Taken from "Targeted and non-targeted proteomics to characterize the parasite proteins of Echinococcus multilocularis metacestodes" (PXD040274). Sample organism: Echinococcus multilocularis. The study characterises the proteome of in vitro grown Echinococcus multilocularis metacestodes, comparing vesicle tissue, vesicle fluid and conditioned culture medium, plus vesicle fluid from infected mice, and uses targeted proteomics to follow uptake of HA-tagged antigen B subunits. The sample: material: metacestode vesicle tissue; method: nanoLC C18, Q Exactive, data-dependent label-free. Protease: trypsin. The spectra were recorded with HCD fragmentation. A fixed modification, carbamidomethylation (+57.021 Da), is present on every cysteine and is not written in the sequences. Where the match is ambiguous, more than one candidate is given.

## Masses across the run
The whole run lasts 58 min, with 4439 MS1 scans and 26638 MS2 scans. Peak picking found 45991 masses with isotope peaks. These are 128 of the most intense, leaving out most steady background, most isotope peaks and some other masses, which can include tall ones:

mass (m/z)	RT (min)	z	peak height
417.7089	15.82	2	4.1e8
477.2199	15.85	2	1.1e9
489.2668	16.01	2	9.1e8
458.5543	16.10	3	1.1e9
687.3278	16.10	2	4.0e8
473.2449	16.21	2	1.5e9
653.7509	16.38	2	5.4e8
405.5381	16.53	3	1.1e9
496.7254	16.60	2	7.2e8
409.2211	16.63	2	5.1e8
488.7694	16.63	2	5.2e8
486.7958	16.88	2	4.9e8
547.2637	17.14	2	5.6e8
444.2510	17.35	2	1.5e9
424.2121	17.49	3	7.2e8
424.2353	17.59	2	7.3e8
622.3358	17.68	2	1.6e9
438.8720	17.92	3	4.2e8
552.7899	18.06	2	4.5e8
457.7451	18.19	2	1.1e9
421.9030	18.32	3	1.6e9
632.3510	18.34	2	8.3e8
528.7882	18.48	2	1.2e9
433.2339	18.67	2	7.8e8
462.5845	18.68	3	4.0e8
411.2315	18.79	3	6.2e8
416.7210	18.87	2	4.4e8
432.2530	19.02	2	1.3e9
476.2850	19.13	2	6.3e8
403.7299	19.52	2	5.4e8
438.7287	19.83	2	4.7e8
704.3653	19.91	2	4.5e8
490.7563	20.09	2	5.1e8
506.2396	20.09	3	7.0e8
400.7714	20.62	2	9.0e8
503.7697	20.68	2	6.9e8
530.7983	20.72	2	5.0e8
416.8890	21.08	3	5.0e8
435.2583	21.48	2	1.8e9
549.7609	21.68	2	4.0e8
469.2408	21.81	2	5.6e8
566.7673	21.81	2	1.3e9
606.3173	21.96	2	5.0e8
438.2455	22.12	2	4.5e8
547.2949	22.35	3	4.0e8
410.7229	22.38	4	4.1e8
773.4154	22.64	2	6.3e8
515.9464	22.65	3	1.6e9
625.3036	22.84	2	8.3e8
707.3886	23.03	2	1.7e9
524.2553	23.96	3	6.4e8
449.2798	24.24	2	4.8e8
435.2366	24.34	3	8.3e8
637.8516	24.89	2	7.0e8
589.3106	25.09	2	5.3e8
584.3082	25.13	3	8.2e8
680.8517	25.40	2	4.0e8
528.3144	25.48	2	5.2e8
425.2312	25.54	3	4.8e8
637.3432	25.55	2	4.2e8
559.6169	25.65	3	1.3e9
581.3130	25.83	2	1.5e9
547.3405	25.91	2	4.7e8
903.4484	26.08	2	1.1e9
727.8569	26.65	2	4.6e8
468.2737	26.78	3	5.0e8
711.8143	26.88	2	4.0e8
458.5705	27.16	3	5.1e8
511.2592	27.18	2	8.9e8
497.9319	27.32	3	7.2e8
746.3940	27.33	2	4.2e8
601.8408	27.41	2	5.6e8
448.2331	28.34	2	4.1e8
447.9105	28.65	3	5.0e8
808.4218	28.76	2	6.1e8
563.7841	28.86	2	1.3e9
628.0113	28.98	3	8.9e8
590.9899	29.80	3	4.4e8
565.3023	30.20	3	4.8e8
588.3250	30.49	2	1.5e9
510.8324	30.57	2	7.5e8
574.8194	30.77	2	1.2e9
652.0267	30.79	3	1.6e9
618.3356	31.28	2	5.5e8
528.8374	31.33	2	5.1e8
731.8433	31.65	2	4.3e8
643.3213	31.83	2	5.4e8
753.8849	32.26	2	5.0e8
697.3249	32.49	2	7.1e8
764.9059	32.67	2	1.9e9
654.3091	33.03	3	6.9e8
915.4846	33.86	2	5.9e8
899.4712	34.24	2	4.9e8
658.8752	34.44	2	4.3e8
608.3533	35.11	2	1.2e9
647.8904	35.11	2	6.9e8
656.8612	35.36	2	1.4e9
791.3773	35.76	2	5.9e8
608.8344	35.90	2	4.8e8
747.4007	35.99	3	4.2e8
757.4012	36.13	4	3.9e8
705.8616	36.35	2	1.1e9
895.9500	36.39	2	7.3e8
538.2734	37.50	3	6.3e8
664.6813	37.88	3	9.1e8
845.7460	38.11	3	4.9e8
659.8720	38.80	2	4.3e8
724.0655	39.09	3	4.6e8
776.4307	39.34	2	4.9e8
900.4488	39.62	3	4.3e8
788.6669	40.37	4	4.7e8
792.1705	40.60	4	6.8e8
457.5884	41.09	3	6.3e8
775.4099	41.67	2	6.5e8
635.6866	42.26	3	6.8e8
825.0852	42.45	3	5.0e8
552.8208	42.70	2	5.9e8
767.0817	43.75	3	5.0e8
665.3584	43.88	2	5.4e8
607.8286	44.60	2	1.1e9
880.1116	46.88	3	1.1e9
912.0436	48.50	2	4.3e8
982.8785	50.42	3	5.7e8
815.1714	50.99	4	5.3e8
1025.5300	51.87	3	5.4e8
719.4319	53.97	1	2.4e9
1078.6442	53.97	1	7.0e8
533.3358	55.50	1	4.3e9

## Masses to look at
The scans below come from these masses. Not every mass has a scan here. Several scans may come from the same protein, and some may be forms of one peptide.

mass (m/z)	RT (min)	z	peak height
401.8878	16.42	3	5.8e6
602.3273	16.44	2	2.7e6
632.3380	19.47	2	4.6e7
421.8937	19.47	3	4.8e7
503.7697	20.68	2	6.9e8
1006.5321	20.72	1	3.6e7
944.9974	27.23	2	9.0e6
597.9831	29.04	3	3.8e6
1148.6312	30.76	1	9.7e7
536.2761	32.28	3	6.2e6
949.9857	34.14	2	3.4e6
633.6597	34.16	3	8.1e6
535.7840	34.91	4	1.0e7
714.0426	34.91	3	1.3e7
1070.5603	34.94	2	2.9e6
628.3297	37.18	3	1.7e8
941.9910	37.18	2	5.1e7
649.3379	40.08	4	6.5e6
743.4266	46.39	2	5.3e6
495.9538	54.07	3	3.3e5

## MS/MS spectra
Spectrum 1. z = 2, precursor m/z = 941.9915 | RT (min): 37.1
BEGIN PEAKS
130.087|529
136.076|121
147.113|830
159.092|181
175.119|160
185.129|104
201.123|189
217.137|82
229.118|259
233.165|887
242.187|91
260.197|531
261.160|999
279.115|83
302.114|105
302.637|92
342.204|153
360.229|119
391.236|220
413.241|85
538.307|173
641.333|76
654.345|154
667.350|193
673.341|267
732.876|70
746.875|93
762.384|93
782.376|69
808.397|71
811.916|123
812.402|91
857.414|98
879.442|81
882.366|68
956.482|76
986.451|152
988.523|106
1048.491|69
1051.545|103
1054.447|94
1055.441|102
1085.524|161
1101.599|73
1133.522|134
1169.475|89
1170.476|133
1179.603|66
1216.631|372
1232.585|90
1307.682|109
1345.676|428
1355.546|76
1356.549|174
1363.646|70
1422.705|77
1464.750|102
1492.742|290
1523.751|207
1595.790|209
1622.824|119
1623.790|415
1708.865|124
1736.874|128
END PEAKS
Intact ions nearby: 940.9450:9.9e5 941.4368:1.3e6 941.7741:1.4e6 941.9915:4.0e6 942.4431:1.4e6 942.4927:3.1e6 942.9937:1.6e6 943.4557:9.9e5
Proposed sequence: FLVTDQQRIDEFMIK [very high]
Protein: Enolase (EmuJ_000514200, A0A068Y6F2)
Fragment annotation:
  261.160 b2
  233.165 a2
  147.113 y1
  260.197 y2
  130.087 y1-17
  1345.676 b11
  1623.790 b13
  1216.631 b10
  1492.742 b12
  673.341 b11^2
  229.118 int ID
  391.236 y3
  1595.790 a13
  1523.751 y12
  667.350 y5
  201.123 int VT
  538.307 y4
  654.345 y10^2
  1736.874 b14
  1708.865 a14
  811.916 y13^2
  1622.824 y13
  360.229 b3
  1307.682 y10
  988.523 b8
  1464.750 a12
  762.384 y12^2
  746.875 b12^2
  242.187 y2-18
  812.402 b13^2
  279.115 int FM
  1422.705 y11
  1101.599 b9
  782.376 y6

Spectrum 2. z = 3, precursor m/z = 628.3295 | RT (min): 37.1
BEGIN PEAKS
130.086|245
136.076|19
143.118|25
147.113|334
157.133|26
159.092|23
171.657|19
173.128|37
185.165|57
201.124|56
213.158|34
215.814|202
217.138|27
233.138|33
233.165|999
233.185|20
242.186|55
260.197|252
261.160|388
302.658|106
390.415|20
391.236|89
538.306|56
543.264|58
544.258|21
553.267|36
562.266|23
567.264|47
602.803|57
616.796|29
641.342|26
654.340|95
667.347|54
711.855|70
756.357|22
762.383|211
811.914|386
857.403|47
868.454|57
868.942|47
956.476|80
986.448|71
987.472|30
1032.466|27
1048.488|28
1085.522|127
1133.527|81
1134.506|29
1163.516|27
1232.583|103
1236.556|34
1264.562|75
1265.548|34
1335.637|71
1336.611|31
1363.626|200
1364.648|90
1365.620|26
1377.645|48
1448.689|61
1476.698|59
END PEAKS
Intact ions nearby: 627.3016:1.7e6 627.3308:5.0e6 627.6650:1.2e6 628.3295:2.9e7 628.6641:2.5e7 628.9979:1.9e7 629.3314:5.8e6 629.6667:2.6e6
The same neutral mass as scan 1, at another charge and at about the same time. Shared peaks include scan 1's y1, y2, y3, y4, y5, y10^2, y12^2 and y13^2.
Proposed sequence: FLVTDQQRIDEFMIK [very high]
Protein: Enolase (EmuJ_000514200, A0A068Y6F2)
Fragment annotation:
  233.165 a2
  261.160 b2
  811.914 y13^2
  147.113 y1
  260.197 y2
  130.086 y1-17
  762.383 y12^2
  654.340 y10^2
  391.236 y3
  711.855 y11^2
  185.165 int LV-28
  868.454 y14^2
  538.306 y4
  201.124 int VT
  242.186 y2-18
  667.347 y5
  868.942 b14^2
  173.128 int VT-28
  213.158 int LV

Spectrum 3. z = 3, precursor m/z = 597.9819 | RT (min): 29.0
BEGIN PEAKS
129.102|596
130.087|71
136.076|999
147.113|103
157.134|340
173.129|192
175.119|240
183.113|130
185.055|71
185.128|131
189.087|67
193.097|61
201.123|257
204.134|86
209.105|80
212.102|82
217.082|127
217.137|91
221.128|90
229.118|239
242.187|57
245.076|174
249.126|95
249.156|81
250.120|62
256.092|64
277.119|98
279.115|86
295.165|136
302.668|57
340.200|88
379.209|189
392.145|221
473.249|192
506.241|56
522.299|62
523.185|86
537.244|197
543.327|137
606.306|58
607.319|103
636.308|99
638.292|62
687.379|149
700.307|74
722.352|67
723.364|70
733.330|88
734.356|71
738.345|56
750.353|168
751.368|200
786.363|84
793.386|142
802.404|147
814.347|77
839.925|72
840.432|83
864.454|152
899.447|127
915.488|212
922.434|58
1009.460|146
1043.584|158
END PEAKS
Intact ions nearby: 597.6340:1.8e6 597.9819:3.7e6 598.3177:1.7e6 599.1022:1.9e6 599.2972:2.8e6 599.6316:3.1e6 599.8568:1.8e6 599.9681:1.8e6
Proposed sequence: IDEFMIKLDGSPNKGK [very high]
Protein: Enolase (EmuJ_000514200, A0A068Y6F2)
Fragment annotation:
  129.102 y1-18
  201.123 a2
  229.118 b2
  915.488 y9
  1043.584 y10
  687.379 y7
  802.404 y8
  543.327 y5
  147.113 y1
  204.134 y2
  840.432 y15^2 M+1
  839.925 y15^2
  130.087 y1-17
  722.352 b13-17^2
  522.299 y10^2
Probable second peptide in the scan: SLDQHGLLINYGGM[Oxidation]TR [z=3] - y1 175.119, y5 537.244, b6 638.292, y6 700.307, b7 751.368, y7 814.347, b8 864.454

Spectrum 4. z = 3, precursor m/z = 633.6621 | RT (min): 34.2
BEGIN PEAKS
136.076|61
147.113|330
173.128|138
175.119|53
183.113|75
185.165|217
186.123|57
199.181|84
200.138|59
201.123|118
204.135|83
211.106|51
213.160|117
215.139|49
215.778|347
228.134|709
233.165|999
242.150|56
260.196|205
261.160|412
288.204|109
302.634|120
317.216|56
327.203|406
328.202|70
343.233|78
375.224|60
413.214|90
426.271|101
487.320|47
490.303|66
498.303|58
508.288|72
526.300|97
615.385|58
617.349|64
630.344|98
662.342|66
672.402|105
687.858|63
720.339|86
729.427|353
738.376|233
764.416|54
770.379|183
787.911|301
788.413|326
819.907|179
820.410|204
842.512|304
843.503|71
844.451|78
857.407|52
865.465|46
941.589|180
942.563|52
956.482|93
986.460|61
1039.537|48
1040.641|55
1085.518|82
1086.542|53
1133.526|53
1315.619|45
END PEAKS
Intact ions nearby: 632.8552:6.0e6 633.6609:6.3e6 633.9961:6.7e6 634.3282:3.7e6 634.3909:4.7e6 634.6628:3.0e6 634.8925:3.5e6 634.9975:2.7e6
Compared with scan 1, the neutral mass is about 16.00 Da heavier. Shared peaks include that scan's b2, y1 and y2. Shifted by that mass, divided by the ion's charge: that scan's y10^2 to 662.342, y12^2 to 770.379, y13^2 to 819.907.
Proposed sequence: FLVTDQQRIDEFM[Oxidation]IK [high]
Protein: Enolase (EmuJ_000514200, A0A068Y6F2)
Fragment annotation:
  233.165 a2
  261.160 b2
  147.113 y1
  788.413 y13-64^2 M+1
  787.911 y13-64^2
  738.376 y12-64^2
  260.196 y2
  820.410 y13^2 M+1
  770.379 y12^2
  819.907 y13^2
  630.344 y10-64^2
  343.233 y3-64
  490.303 y4-64
  662.342 y10^2
Probable second peptide in the scan: LNVVIGGGAGLIGK [z=2] - y2 204.135, b2 228.134, y3 317.216, b3 327.203, b4 426.271, y7 615.385, y8 672.402, y9 729.427, y10 842.512, y12 1040.641

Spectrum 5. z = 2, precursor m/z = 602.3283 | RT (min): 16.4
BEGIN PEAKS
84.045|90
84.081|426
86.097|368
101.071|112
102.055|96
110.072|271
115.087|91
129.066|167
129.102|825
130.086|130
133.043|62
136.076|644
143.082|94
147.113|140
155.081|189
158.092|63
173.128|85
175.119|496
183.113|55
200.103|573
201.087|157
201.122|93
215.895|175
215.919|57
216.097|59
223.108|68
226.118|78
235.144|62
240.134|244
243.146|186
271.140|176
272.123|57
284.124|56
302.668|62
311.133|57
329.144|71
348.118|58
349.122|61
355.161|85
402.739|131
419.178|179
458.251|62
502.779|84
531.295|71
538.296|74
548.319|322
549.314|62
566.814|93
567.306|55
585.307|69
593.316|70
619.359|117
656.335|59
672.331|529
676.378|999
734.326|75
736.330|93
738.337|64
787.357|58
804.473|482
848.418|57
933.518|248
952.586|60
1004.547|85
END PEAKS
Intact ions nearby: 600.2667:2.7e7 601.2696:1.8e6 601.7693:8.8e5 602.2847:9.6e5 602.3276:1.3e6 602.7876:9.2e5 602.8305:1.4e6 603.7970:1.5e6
Proposed sequence: AGAAEKGAPLYR [very high]
Protein: Enolase (EmuJ_000514200, A0A068Y6F2)
Fragment annotation:
  676.378 y6
  136.076 Imm-Y
  200.103 b3
  175.119 y1
  804.473 y7
  84.081 Imm-K-17
  86.097 Imm-L/I
  548.319 y4
  933.518 y8
  243.146 a4
  271.140 b4
  129.066 b2
  201.087 int AE
  402.739 y7^2
  619.359 y5
  101.071 a2
  102.055 Imm-E
  143.082 int AA
  566.814 y11^2
  115.087 int AA-28
  84.045 Imm-E-18
  1004.547 y9
  502.779 y9^2
  226.118 int GAP
  538.296 y10^2
  531.295 y4-17
  329.144 int GAAE
  593.316 prec-18^2
  585.307 b7
  158.092 y1-17
  458.251 y8-18^2
  656.335 b8
  272.123 int AAE

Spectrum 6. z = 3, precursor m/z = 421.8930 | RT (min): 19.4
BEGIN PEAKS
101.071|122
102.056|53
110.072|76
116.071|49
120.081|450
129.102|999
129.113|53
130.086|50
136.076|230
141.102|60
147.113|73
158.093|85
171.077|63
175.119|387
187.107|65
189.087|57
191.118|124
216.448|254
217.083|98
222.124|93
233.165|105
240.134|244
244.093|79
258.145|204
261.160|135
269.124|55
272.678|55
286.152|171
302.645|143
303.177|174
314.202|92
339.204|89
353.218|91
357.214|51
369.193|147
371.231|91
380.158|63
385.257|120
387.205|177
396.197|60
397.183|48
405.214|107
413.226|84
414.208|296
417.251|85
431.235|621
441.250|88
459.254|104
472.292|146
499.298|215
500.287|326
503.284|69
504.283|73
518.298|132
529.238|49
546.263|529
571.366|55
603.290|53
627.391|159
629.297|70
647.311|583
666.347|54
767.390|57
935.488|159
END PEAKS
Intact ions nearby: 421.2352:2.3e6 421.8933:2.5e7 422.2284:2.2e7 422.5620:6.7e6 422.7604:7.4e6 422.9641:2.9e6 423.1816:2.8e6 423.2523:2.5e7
Proposed sequence: EKFLVTDQQR [very high]
Protein: Enolase (EmuJ_000514200, A0A068Y6F2)
Fragment annotation:
  431.235 y3
  647.311 y5
  546.263 y4
  120.081 Imm-F
  175.119 y1
  500.287 b4-18
  414.208 y3-17
  240.134 b2-18
  258.145 b2
  387.205 b3-18
  303.177 y2
  286.152 y2-17
  261.160 int FL
  518.298 b4
  101.071 Imm-Q
  405.214 b3
  233.165 int FL-28
  217.083 int TD
  158.093 y1-17
  413.226 y3-18
  244.093 int DQ
  629.297 y5-18
  189.087 int TD-28
  102.056 a1
  129.113 Imm-R
  529.238 y4-17
Probable second peptide in the scan: LSKPATYDQIK [z=3] - y1 147.113, y4 503.284, y5 666.347, y6 767.390, y8 935.488

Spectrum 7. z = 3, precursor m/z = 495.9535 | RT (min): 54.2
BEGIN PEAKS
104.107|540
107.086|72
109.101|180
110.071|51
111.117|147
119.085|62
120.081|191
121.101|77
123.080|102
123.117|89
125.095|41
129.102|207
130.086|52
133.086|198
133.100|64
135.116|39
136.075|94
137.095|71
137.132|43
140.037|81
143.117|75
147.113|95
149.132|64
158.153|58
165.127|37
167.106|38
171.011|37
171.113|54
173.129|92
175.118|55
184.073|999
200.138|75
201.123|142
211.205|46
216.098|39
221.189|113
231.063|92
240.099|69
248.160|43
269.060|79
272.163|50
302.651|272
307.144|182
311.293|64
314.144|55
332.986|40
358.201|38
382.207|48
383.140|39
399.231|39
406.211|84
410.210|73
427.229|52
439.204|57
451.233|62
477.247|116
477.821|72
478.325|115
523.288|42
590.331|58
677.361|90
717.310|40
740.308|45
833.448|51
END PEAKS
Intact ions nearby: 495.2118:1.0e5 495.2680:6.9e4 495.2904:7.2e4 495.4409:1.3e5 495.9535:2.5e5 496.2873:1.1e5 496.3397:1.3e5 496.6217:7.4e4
Proposed sequence: LGANAILGVSLAVCK [very high]
Protein: Enolase (EmuJ_000514200, A0A068Y6F2)
Fragment annotation:
  129.102 y1-18
  307.144 y2
  477.247 y4
  147.113 y1
  677.361 y6
  406.211 y3
  143.117 a2
  410.210 b5-17
  590.331 y5
  171.113 b2
  427.229 b5
  130.086 y1-17
  833.448 y8
  523.288 b6-17
  399.231 a5

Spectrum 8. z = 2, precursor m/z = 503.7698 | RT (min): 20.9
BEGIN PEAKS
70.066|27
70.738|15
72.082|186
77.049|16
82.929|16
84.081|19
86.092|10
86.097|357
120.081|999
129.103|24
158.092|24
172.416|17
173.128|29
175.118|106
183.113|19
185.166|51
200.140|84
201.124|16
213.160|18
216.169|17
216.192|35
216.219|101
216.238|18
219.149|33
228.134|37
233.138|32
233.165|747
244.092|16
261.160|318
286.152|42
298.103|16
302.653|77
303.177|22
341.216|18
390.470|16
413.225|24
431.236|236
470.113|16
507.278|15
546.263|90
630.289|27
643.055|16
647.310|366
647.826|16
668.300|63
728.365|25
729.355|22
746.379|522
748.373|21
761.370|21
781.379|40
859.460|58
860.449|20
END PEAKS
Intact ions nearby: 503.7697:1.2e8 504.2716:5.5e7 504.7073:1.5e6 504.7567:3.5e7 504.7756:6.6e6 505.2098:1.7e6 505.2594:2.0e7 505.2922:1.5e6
Compared with scan 6, this peptide measures about 257.13 Da lighter. Recurring here: scan 6's y1, y2, y3, y4 and y5. Moved by the same mass: scan 6's b4 to 261.160 (b2 here).
Proposed sequence: FLVTDQQR [very high]
Protein: Enolase (EmuJ_000514200, A0A068Y6F2)
Fragment annotation:
  120.081 Imm-F
  233.165 a2
  746.379 y6
  647.310 y5
  86.097 Imm-L/I
  261.160 b2
  431.236 y3
  72.082 Imm-V
  175.118 y1
  546.263 y4
  859.460 y7
  185.166 int LV-28
  286.152 y2-17
  173.128 int VT-28
  630.289 y5-17
  728.365 y6-18
  158.092 y1-17
  413.225 y3-18
  729.355 y6-17
  303.177 y2
  183.113 int VT-18
  213.160 int LV
  201.124 int VT
  244.092 int DQ

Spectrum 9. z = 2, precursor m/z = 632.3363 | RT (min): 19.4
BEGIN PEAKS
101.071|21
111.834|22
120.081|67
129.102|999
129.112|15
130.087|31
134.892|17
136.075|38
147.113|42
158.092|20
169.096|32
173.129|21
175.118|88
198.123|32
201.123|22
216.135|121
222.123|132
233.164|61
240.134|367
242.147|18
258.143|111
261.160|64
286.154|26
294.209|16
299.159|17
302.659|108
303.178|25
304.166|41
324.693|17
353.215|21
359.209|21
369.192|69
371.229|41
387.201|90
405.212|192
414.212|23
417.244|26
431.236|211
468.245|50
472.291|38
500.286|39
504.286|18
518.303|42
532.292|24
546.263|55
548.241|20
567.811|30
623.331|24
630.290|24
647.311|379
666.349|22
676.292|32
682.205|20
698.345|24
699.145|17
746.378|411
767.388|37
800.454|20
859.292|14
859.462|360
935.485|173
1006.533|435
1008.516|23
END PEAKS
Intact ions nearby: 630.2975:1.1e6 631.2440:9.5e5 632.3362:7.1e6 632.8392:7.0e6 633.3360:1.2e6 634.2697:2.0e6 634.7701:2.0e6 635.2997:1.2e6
The same neutral mass as scan 6, at another charge and at about the same time. Shared peaks include that scan's b2, b3, b4, y1, y2, y3, y4 and y5.
Proposed sequence: EKFLVTDQQR [very high]
Protein: Enolase (EmuJ_000514200, A0A068Y6F2)
Fragment annotation:
  1006.533 y8
  746.378 y6
  647.311 y5
  240.134 b2-18
  859.462 y7
  431.236 y3
  405.212 b3
  258.143 b2
  387.201 b3-18
  175.118 y1
  120.081 Imm-F
  261.160 int FL
  233.164 int FL-28
  546.263 y4
  518.303 b4
  500.286 b4-18
  567.811 y9^2
  286.154 y2-17
  303.178 y2
  630.290 y5-17
  623.331 prec-18^2
  414.212 y3-17
  201.123 int VT
  173.129 int VT-28
  101.071 Imm-Q
  158.092 y1-17
  129.112 Imm-R

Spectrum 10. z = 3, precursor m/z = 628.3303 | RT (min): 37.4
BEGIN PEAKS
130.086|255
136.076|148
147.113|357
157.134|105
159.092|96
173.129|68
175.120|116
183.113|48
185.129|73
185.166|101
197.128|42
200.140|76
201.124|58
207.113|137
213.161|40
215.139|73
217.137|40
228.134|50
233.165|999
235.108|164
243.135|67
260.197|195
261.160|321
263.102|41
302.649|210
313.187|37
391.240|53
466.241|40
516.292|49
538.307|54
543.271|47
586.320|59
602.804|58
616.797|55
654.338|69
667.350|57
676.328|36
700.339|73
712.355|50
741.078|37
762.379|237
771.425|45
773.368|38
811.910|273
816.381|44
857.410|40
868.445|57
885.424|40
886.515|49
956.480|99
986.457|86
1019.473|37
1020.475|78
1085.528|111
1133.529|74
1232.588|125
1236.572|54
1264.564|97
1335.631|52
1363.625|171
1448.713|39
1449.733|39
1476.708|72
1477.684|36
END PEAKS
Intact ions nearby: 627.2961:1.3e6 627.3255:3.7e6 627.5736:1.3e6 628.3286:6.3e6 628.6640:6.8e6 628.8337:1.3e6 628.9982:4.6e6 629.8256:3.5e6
The same neutral mass as scan 1, at another charge and at about the same time. The peaks in common include that scan's y1, y2, y3, y4, y5, y10^2, y12^2 and y13^2.
Proposed sequence: FLVTDQQRIDEFMIK [very high]
Protein: Enolase (EmuJ_000514200, A0A068Y6F2)
Fragment annotation:
  233.165 a2
  147.113 y1
  261.160 b2
  811.910 y13^2
  130.086 y1-17
  762.379 y12^2
  260.197 y2
  185.166 int LV-28
  654.338 y10^2
  173.129 int VT-28
  201.124 int VT
  868.445 y14^2
  667.350 y5
  538.307 y4
  391.240 y3
  183.113 int VT-18
  213.161 int LV

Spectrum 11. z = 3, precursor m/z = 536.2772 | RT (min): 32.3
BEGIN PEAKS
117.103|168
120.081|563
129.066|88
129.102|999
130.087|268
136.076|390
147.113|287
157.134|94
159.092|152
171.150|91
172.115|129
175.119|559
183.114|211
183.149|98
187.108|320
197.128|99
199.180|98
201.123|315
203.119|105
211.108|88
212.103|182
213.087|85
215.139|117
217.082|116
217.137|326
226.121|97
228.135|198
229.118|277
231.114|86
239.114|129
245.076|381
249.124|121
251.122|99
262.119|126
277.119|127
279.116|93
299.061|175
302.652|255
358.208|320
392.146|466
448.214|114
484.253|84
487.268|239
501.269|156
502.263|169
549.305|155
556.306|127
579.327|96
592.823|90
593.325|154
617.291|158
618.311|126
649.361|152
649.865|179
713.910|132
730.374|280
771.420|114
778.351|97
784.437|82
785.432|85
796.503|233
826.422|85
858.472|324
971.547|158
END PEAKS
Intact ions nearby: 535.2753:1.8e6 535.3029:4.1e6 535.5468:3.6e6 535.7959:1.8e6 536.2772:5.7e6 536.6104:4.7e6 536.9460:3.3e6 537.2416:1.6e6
Against scan 3, this peptide measures about 185.11 Da lighter. Recurring here: that scan's b2 and y1. Shifted by that mass: that scan's y5 to 358.208 (y3 here), y7 to 502.263 (y5 here), y8 to 617.291 (y6 here), y9 to 730.374 (y7 here), y10 to 858.472 (y8 here).
Proposed sequence: IDEFMIKLDGSPNK [very high]
Protein: Enolase (EmuJ_000514200, A0A068Y6F2)
Fragment annotation:
  129.102 y1-18
  120.081 Imm-F
  392.146 int DEF
  858.472 y8
  358.208 y3
  201.123 a2
  147.113 y1
  730.374 y7
  229.118 b2
  130.087 y1-17
  502.263 y5
  971.547 y9
  617.291 y6
  211.108 b2-18
  484.253 y5-18

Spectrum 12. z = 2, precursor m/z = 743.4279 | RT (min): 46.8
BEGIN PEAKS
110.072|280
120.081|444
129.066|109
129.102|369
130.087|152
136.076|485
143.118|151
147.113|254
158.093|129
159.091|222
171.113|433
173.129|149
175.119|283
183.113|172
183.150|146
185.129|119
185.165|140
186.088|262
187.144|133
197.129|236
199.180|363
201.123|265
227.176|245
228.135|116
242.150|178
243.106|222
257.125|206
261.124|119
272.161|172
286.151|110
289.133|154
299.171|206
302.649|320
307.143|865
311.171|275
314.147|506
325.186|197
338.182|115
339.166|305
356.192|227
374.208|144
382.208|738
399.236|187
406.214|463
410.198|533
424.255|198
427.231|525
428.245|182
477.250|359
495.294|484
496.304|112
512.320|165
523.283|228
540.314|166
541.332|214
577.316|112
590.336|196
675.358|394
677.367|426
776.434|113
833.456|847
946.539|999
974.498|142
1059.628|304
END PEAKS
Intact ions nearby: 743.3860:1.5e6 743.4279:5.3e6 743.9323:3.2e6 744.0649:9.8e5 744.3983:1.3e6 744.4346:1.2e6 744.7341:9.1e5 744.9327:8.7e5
Same neutral mass as scan 7, in a different charge state, but 7 min earlier. Recurring here: that scan's b5, y1, y2, y3, y4, y5, y6 and y8.
Proposed sequence: LGANAILGVSLAVCK [very high]
Protein: Enolase (EmuJ_000514200, A0A068Y6F2)
Fragment annotation:
  946.539 y9
  307.143 y2
  833.456 y8
  427.231 b5
  314.147 int GANA
  406.214 y3
  171.113 b2
  677.367 y6
  129.102 y1-18
  199.180 int IL-28
  477.250 y4
  339.166 b4-17
  1059.628 y10
  201.123 int SL
  186.088 int AN
  147.113 y1
  227.176 int IL
  523.283 b6-17
  356.192 b4
  299.171 int NAI
  257.125 int ANA
  590.336 y5
  399.236 a5
  242.150 b3
  272.161 int SLA
  183.113 int SL-18
  540.314 b6
  512.320 a6
  289.133 y2-18
  130.087 y1-17
  143.118 a2
  173.129 int SL-28
  158.093 int AN-28
  185.129 int AI
  338.182 b4-18
  776.434 y7
  129.066 int GA

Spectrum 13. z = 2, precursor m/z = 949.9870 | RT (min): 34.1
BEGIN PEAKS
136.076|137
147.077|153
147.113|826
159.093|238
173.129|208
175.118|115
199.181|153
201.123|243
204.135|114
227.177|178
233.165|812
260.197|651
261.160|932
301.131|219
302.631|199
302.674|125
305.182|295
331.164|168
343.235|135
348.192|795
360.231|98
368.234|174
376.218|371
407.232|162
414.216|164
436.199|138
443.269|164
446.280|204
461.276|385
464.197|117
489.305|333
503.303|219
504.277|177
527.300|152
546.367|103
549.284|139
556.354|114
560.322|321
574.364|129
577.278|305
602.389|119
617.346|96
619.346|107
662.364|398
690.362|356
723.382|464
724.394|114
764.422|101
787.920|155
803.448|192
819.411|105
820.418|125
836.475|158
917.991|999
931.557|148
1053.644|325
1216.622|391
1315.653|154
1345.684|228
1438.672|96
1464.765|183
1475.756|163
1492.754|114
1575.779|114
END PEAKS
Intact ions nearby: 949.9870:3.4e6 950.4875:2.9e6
Same neutral mass as scan 4, in a different charge state and at about the same time. The peaks in common include scan 4's b2, y1 and y2.
Proposed sequence: FLVTDQQRIDEFM[Oxidation]IK [very high]
Protein: Enolase (EmuJ_000514200, A0A068Y6F2)
Fragment annotation:
  917.991 prec-64^2
  261.160 b2
  147.113 y1
  233.165 a2
  260.197 y2
  1216.622 b10
  461.276 b4
  1345.684 b11
  443.269 b4-18
  1475.756 y12-64
  407.232 y3
  343.235 y3-64
  1492.754 b12
  1575.779 b13-64
  619.346 y5-64
  360.231 b3
  1438.672 y11

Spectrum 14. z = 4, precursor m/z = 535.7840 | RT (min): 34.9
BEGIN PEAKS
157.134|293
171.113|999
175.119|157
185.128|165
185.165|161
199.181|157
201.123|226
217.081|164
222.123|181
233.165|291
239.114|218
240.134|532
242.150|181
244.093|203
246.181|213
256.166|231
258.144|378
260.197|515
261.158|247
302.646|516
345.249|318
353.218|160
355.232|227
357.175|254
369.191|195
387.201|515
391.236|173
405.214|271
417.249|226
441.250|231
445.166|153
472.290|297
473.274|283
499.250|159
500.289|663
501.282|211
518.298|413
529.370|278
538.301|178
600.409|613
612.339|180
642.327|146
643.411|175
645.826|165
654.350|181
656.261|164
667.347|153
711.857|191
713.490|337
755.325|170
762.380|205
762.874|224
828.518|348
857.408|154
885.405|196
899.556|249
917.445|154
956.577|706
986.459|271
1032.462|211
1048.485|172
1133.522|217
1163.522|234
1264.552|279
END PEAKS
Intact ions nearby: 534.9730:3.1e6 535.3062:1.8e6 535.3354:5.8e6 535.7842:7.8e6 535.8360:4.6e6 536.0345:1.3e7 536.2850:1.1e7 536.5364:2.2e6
Against scan 10, this peptide measures about 257.14 Da heavier. The peaks in common include scan 10's y2, y3, y4, y5, y10^2 and y12^2. Shifted by that mass: that scan's b2 to 518.298 (b4 here).
Proposed sequence: EKFLVTDQQRIDEFMIK [very high]
Protein: Enolase (EmuJ_000514200, A0A068Y6F2)
Fragment annotation:
  500.289 b4-18
  240.134 b2-18
  260.197 y2
  387.201 b3-18
  518.298 b4
  258.144 b2
  405.214 b3
  762.380 y12^2
  711.857 y11^2
  654.350 y10^2
  538.301 y4
  391.236 y3
  645.826 y10-17^2
  667.347 y5

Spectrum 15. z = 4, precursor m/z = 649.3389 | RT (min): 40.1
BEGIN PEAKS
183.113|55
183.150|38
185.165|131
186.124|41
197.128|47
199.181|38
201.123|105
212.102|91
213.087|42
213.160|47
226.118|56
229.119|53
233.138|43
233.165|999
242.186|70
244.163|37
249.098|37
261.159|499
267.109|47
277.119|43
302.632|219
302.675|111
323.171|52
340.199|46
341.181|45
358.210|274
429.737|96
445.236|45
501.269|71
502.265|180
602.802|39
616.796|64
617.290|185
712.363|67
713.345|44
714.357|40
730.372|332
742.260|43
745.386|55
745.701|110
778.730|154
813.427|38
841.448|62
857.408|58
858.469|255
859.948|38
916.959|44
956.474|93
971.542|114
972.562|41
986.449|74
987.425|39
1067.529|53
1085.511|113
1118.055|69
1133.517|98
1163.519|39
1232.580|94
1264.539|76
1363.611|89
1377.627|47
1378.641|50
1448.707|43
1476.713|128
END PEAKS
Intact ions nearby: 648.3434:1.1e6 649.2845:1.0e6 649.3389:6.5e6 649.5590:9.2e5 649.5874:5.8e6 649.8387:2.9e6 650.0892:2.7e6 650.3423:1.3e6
Relative to scan 10, the neutral mass is about 711.36 Da heavier. The peaks in common include that scan's b2. Moved by the same mass, divided by the ion's charge: scan 10's y1 to 858.469 (y8 here), y2 to 971.542 (y9 here), y12^2 to 1118.055 (y19^2 here).
Proposed sequence: FLVTDQQRIDEFMIKLDGSPNK [very high]
Protein: Enolase (EmuJ_000514200, A0A068Y6F2)
Fragment annotation:
  233.165 a2
  261.159 b2
  730.372 y7
  358.210 y3
  858.469 y8
  617.290 y6
  502.265 y5
  778.730 b20^3
  185.165 int LV-28
  1476.713 y13-17
  971.542 y9
  745.701 y19^3
  201.123 int VT
  429.737 y8^2
  212.102 int PN
  242.186 int IK
  1118.055 y19^2
  712.363 y7-18
  841.448 y8-17
  183.113 int VT-18
  1067.529 y18^2
  229.119 int ID
  213.160 int LV
  340.199 y3-18
  341.181 y3-17
  445.236 y4
  713.345 y7-17
  277.119 int EF

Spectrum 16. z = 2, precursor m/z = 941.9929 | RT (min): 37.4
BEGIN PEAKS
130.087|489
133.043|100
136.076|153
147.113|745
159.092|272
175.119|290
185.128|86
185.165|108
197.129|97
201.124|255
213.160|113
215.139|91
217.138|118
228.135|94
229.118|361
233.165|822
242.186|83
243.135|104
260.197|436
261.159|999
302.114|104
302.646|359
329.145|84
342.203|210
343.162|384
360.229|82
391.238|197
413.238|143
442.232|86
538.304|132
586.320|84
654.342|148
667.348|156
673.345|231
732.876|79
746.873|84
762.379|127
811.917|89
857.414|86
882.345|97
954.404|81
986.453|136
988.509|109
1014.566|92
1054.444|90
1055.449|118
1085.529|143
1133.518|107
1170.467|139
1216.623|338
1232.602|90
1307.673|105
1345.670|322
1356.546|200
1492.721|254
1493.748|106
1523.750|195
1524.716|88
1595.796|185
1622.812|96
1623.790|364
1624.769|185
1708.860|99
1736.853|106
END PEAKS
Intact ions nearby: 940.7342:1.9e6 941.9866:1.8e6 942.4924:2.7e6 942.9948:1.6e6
Same neutral mass as scan 10, at another charge and at about the same time. Recurring here: scan 10's y1, y2, y3, y4, y5, y10^2, y12^2 and y13^2.
Proposed sequence: FLVTDQQRIDEFMIK [very high]
Protein: Enolase (EmuJ_000514200, A0A068Y6F2)
Fragment annotation:
  261.159 b2
  233.165 a2
  147.113 y1
  130.087 y1-17
  260.197 y2
  1623.790 b13
  229.118 int ID
  1216.623 b10
  1345.670 b11
  201.124 int VT
  1492.721 b12
  673.345 b11^2
  391.238 y3
  1523.750 y12
  1595.796 a13
  667.348 y5
  654.342 y10^2
  538.304 y4
  762.379 y12^2
  213.160 int LV
  988.509 b8
  185.165 int LV-28
  1736.853 b14
  1307.673 y10
  1708.860 a14
  1622.812 y13
  811.917 y13^2
  746.873 b12^2
  242.186 y2-18
  360.229 b3

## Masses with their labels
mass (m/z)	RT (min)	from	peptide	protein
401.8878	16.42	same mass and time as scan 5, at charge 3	AGAAEKGAPLYR	Enolase (A0A068Y6F2)
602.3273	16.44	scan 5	AGAAEKGAPLYR	Enolase (A0A068Y6F2)
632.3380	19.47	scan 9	EKFLVTDQQR	Enolase (A0A068Y6F2)
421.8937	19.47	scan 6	EKFLVTDQQR	Enolase (A0A068Y6F2)
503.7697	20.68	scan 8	FLVTDQQR	Enolase (A0A068Y6F2)
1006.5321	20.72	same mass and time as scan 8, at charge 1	FLVTDQQR	Enolase (A0A068Y6F2)
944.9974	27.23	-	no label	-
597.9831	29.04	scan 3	IDEFMIKLDGSPNKGK	Enolase (A0A068Y6F2)
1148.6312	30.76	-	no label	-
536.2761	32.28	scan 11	IDEFMIKLDGSPNK	Enolase (A0A068Y6F2)
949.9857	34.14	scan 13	FLVTDQQRIDEFM[Oxidation]IK	Enolase (A0A068Y6F2)
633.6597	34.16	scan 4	FLVTDQQRIDEFM[Oxidation]IK	Enolase (A0A068Y6F2)
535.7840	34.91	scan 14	EKFLVTDQQRIDEFMIK	Enolase (A0A068Y6F2)
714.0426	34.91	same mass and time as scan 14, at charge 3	EKFLVTDQQRIDEFMIK	Enolase (A0A068Y6F2)
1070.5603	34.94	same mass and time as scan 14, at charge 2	EKFLVTDQQRIDEFMIK	Enolase (A0A068Y6F2)
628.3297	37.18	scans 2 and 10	FLVTDQQRIDEFMIK	Enolase (A0A068Y6F2)
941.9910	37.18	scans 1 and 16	FLVTDQQRIDEFMIK	Enolase (A0A068Y6F2)
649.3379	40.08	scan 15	FLVTDQQRIDEFMIKLDGSPNK	Enolase (A0A068Y6F2)
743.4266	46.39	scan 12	LGANAILGVSLAVCK	Enolase (A0A068Y6F2)
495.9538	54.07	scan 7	LGANAILGVSLAVCK	Enolase (A0A068Y6F2)

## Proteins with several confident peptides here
- Scans 1, 2, 3, 4, 5, 6, 7, 8, 9, 10, 11, 12, 13, 14, 15 and 16: 9 peptides of Enolase (EmuJ_000514200, A0A068Y6F2). These scans cover residues 80-132 of its 433 residues.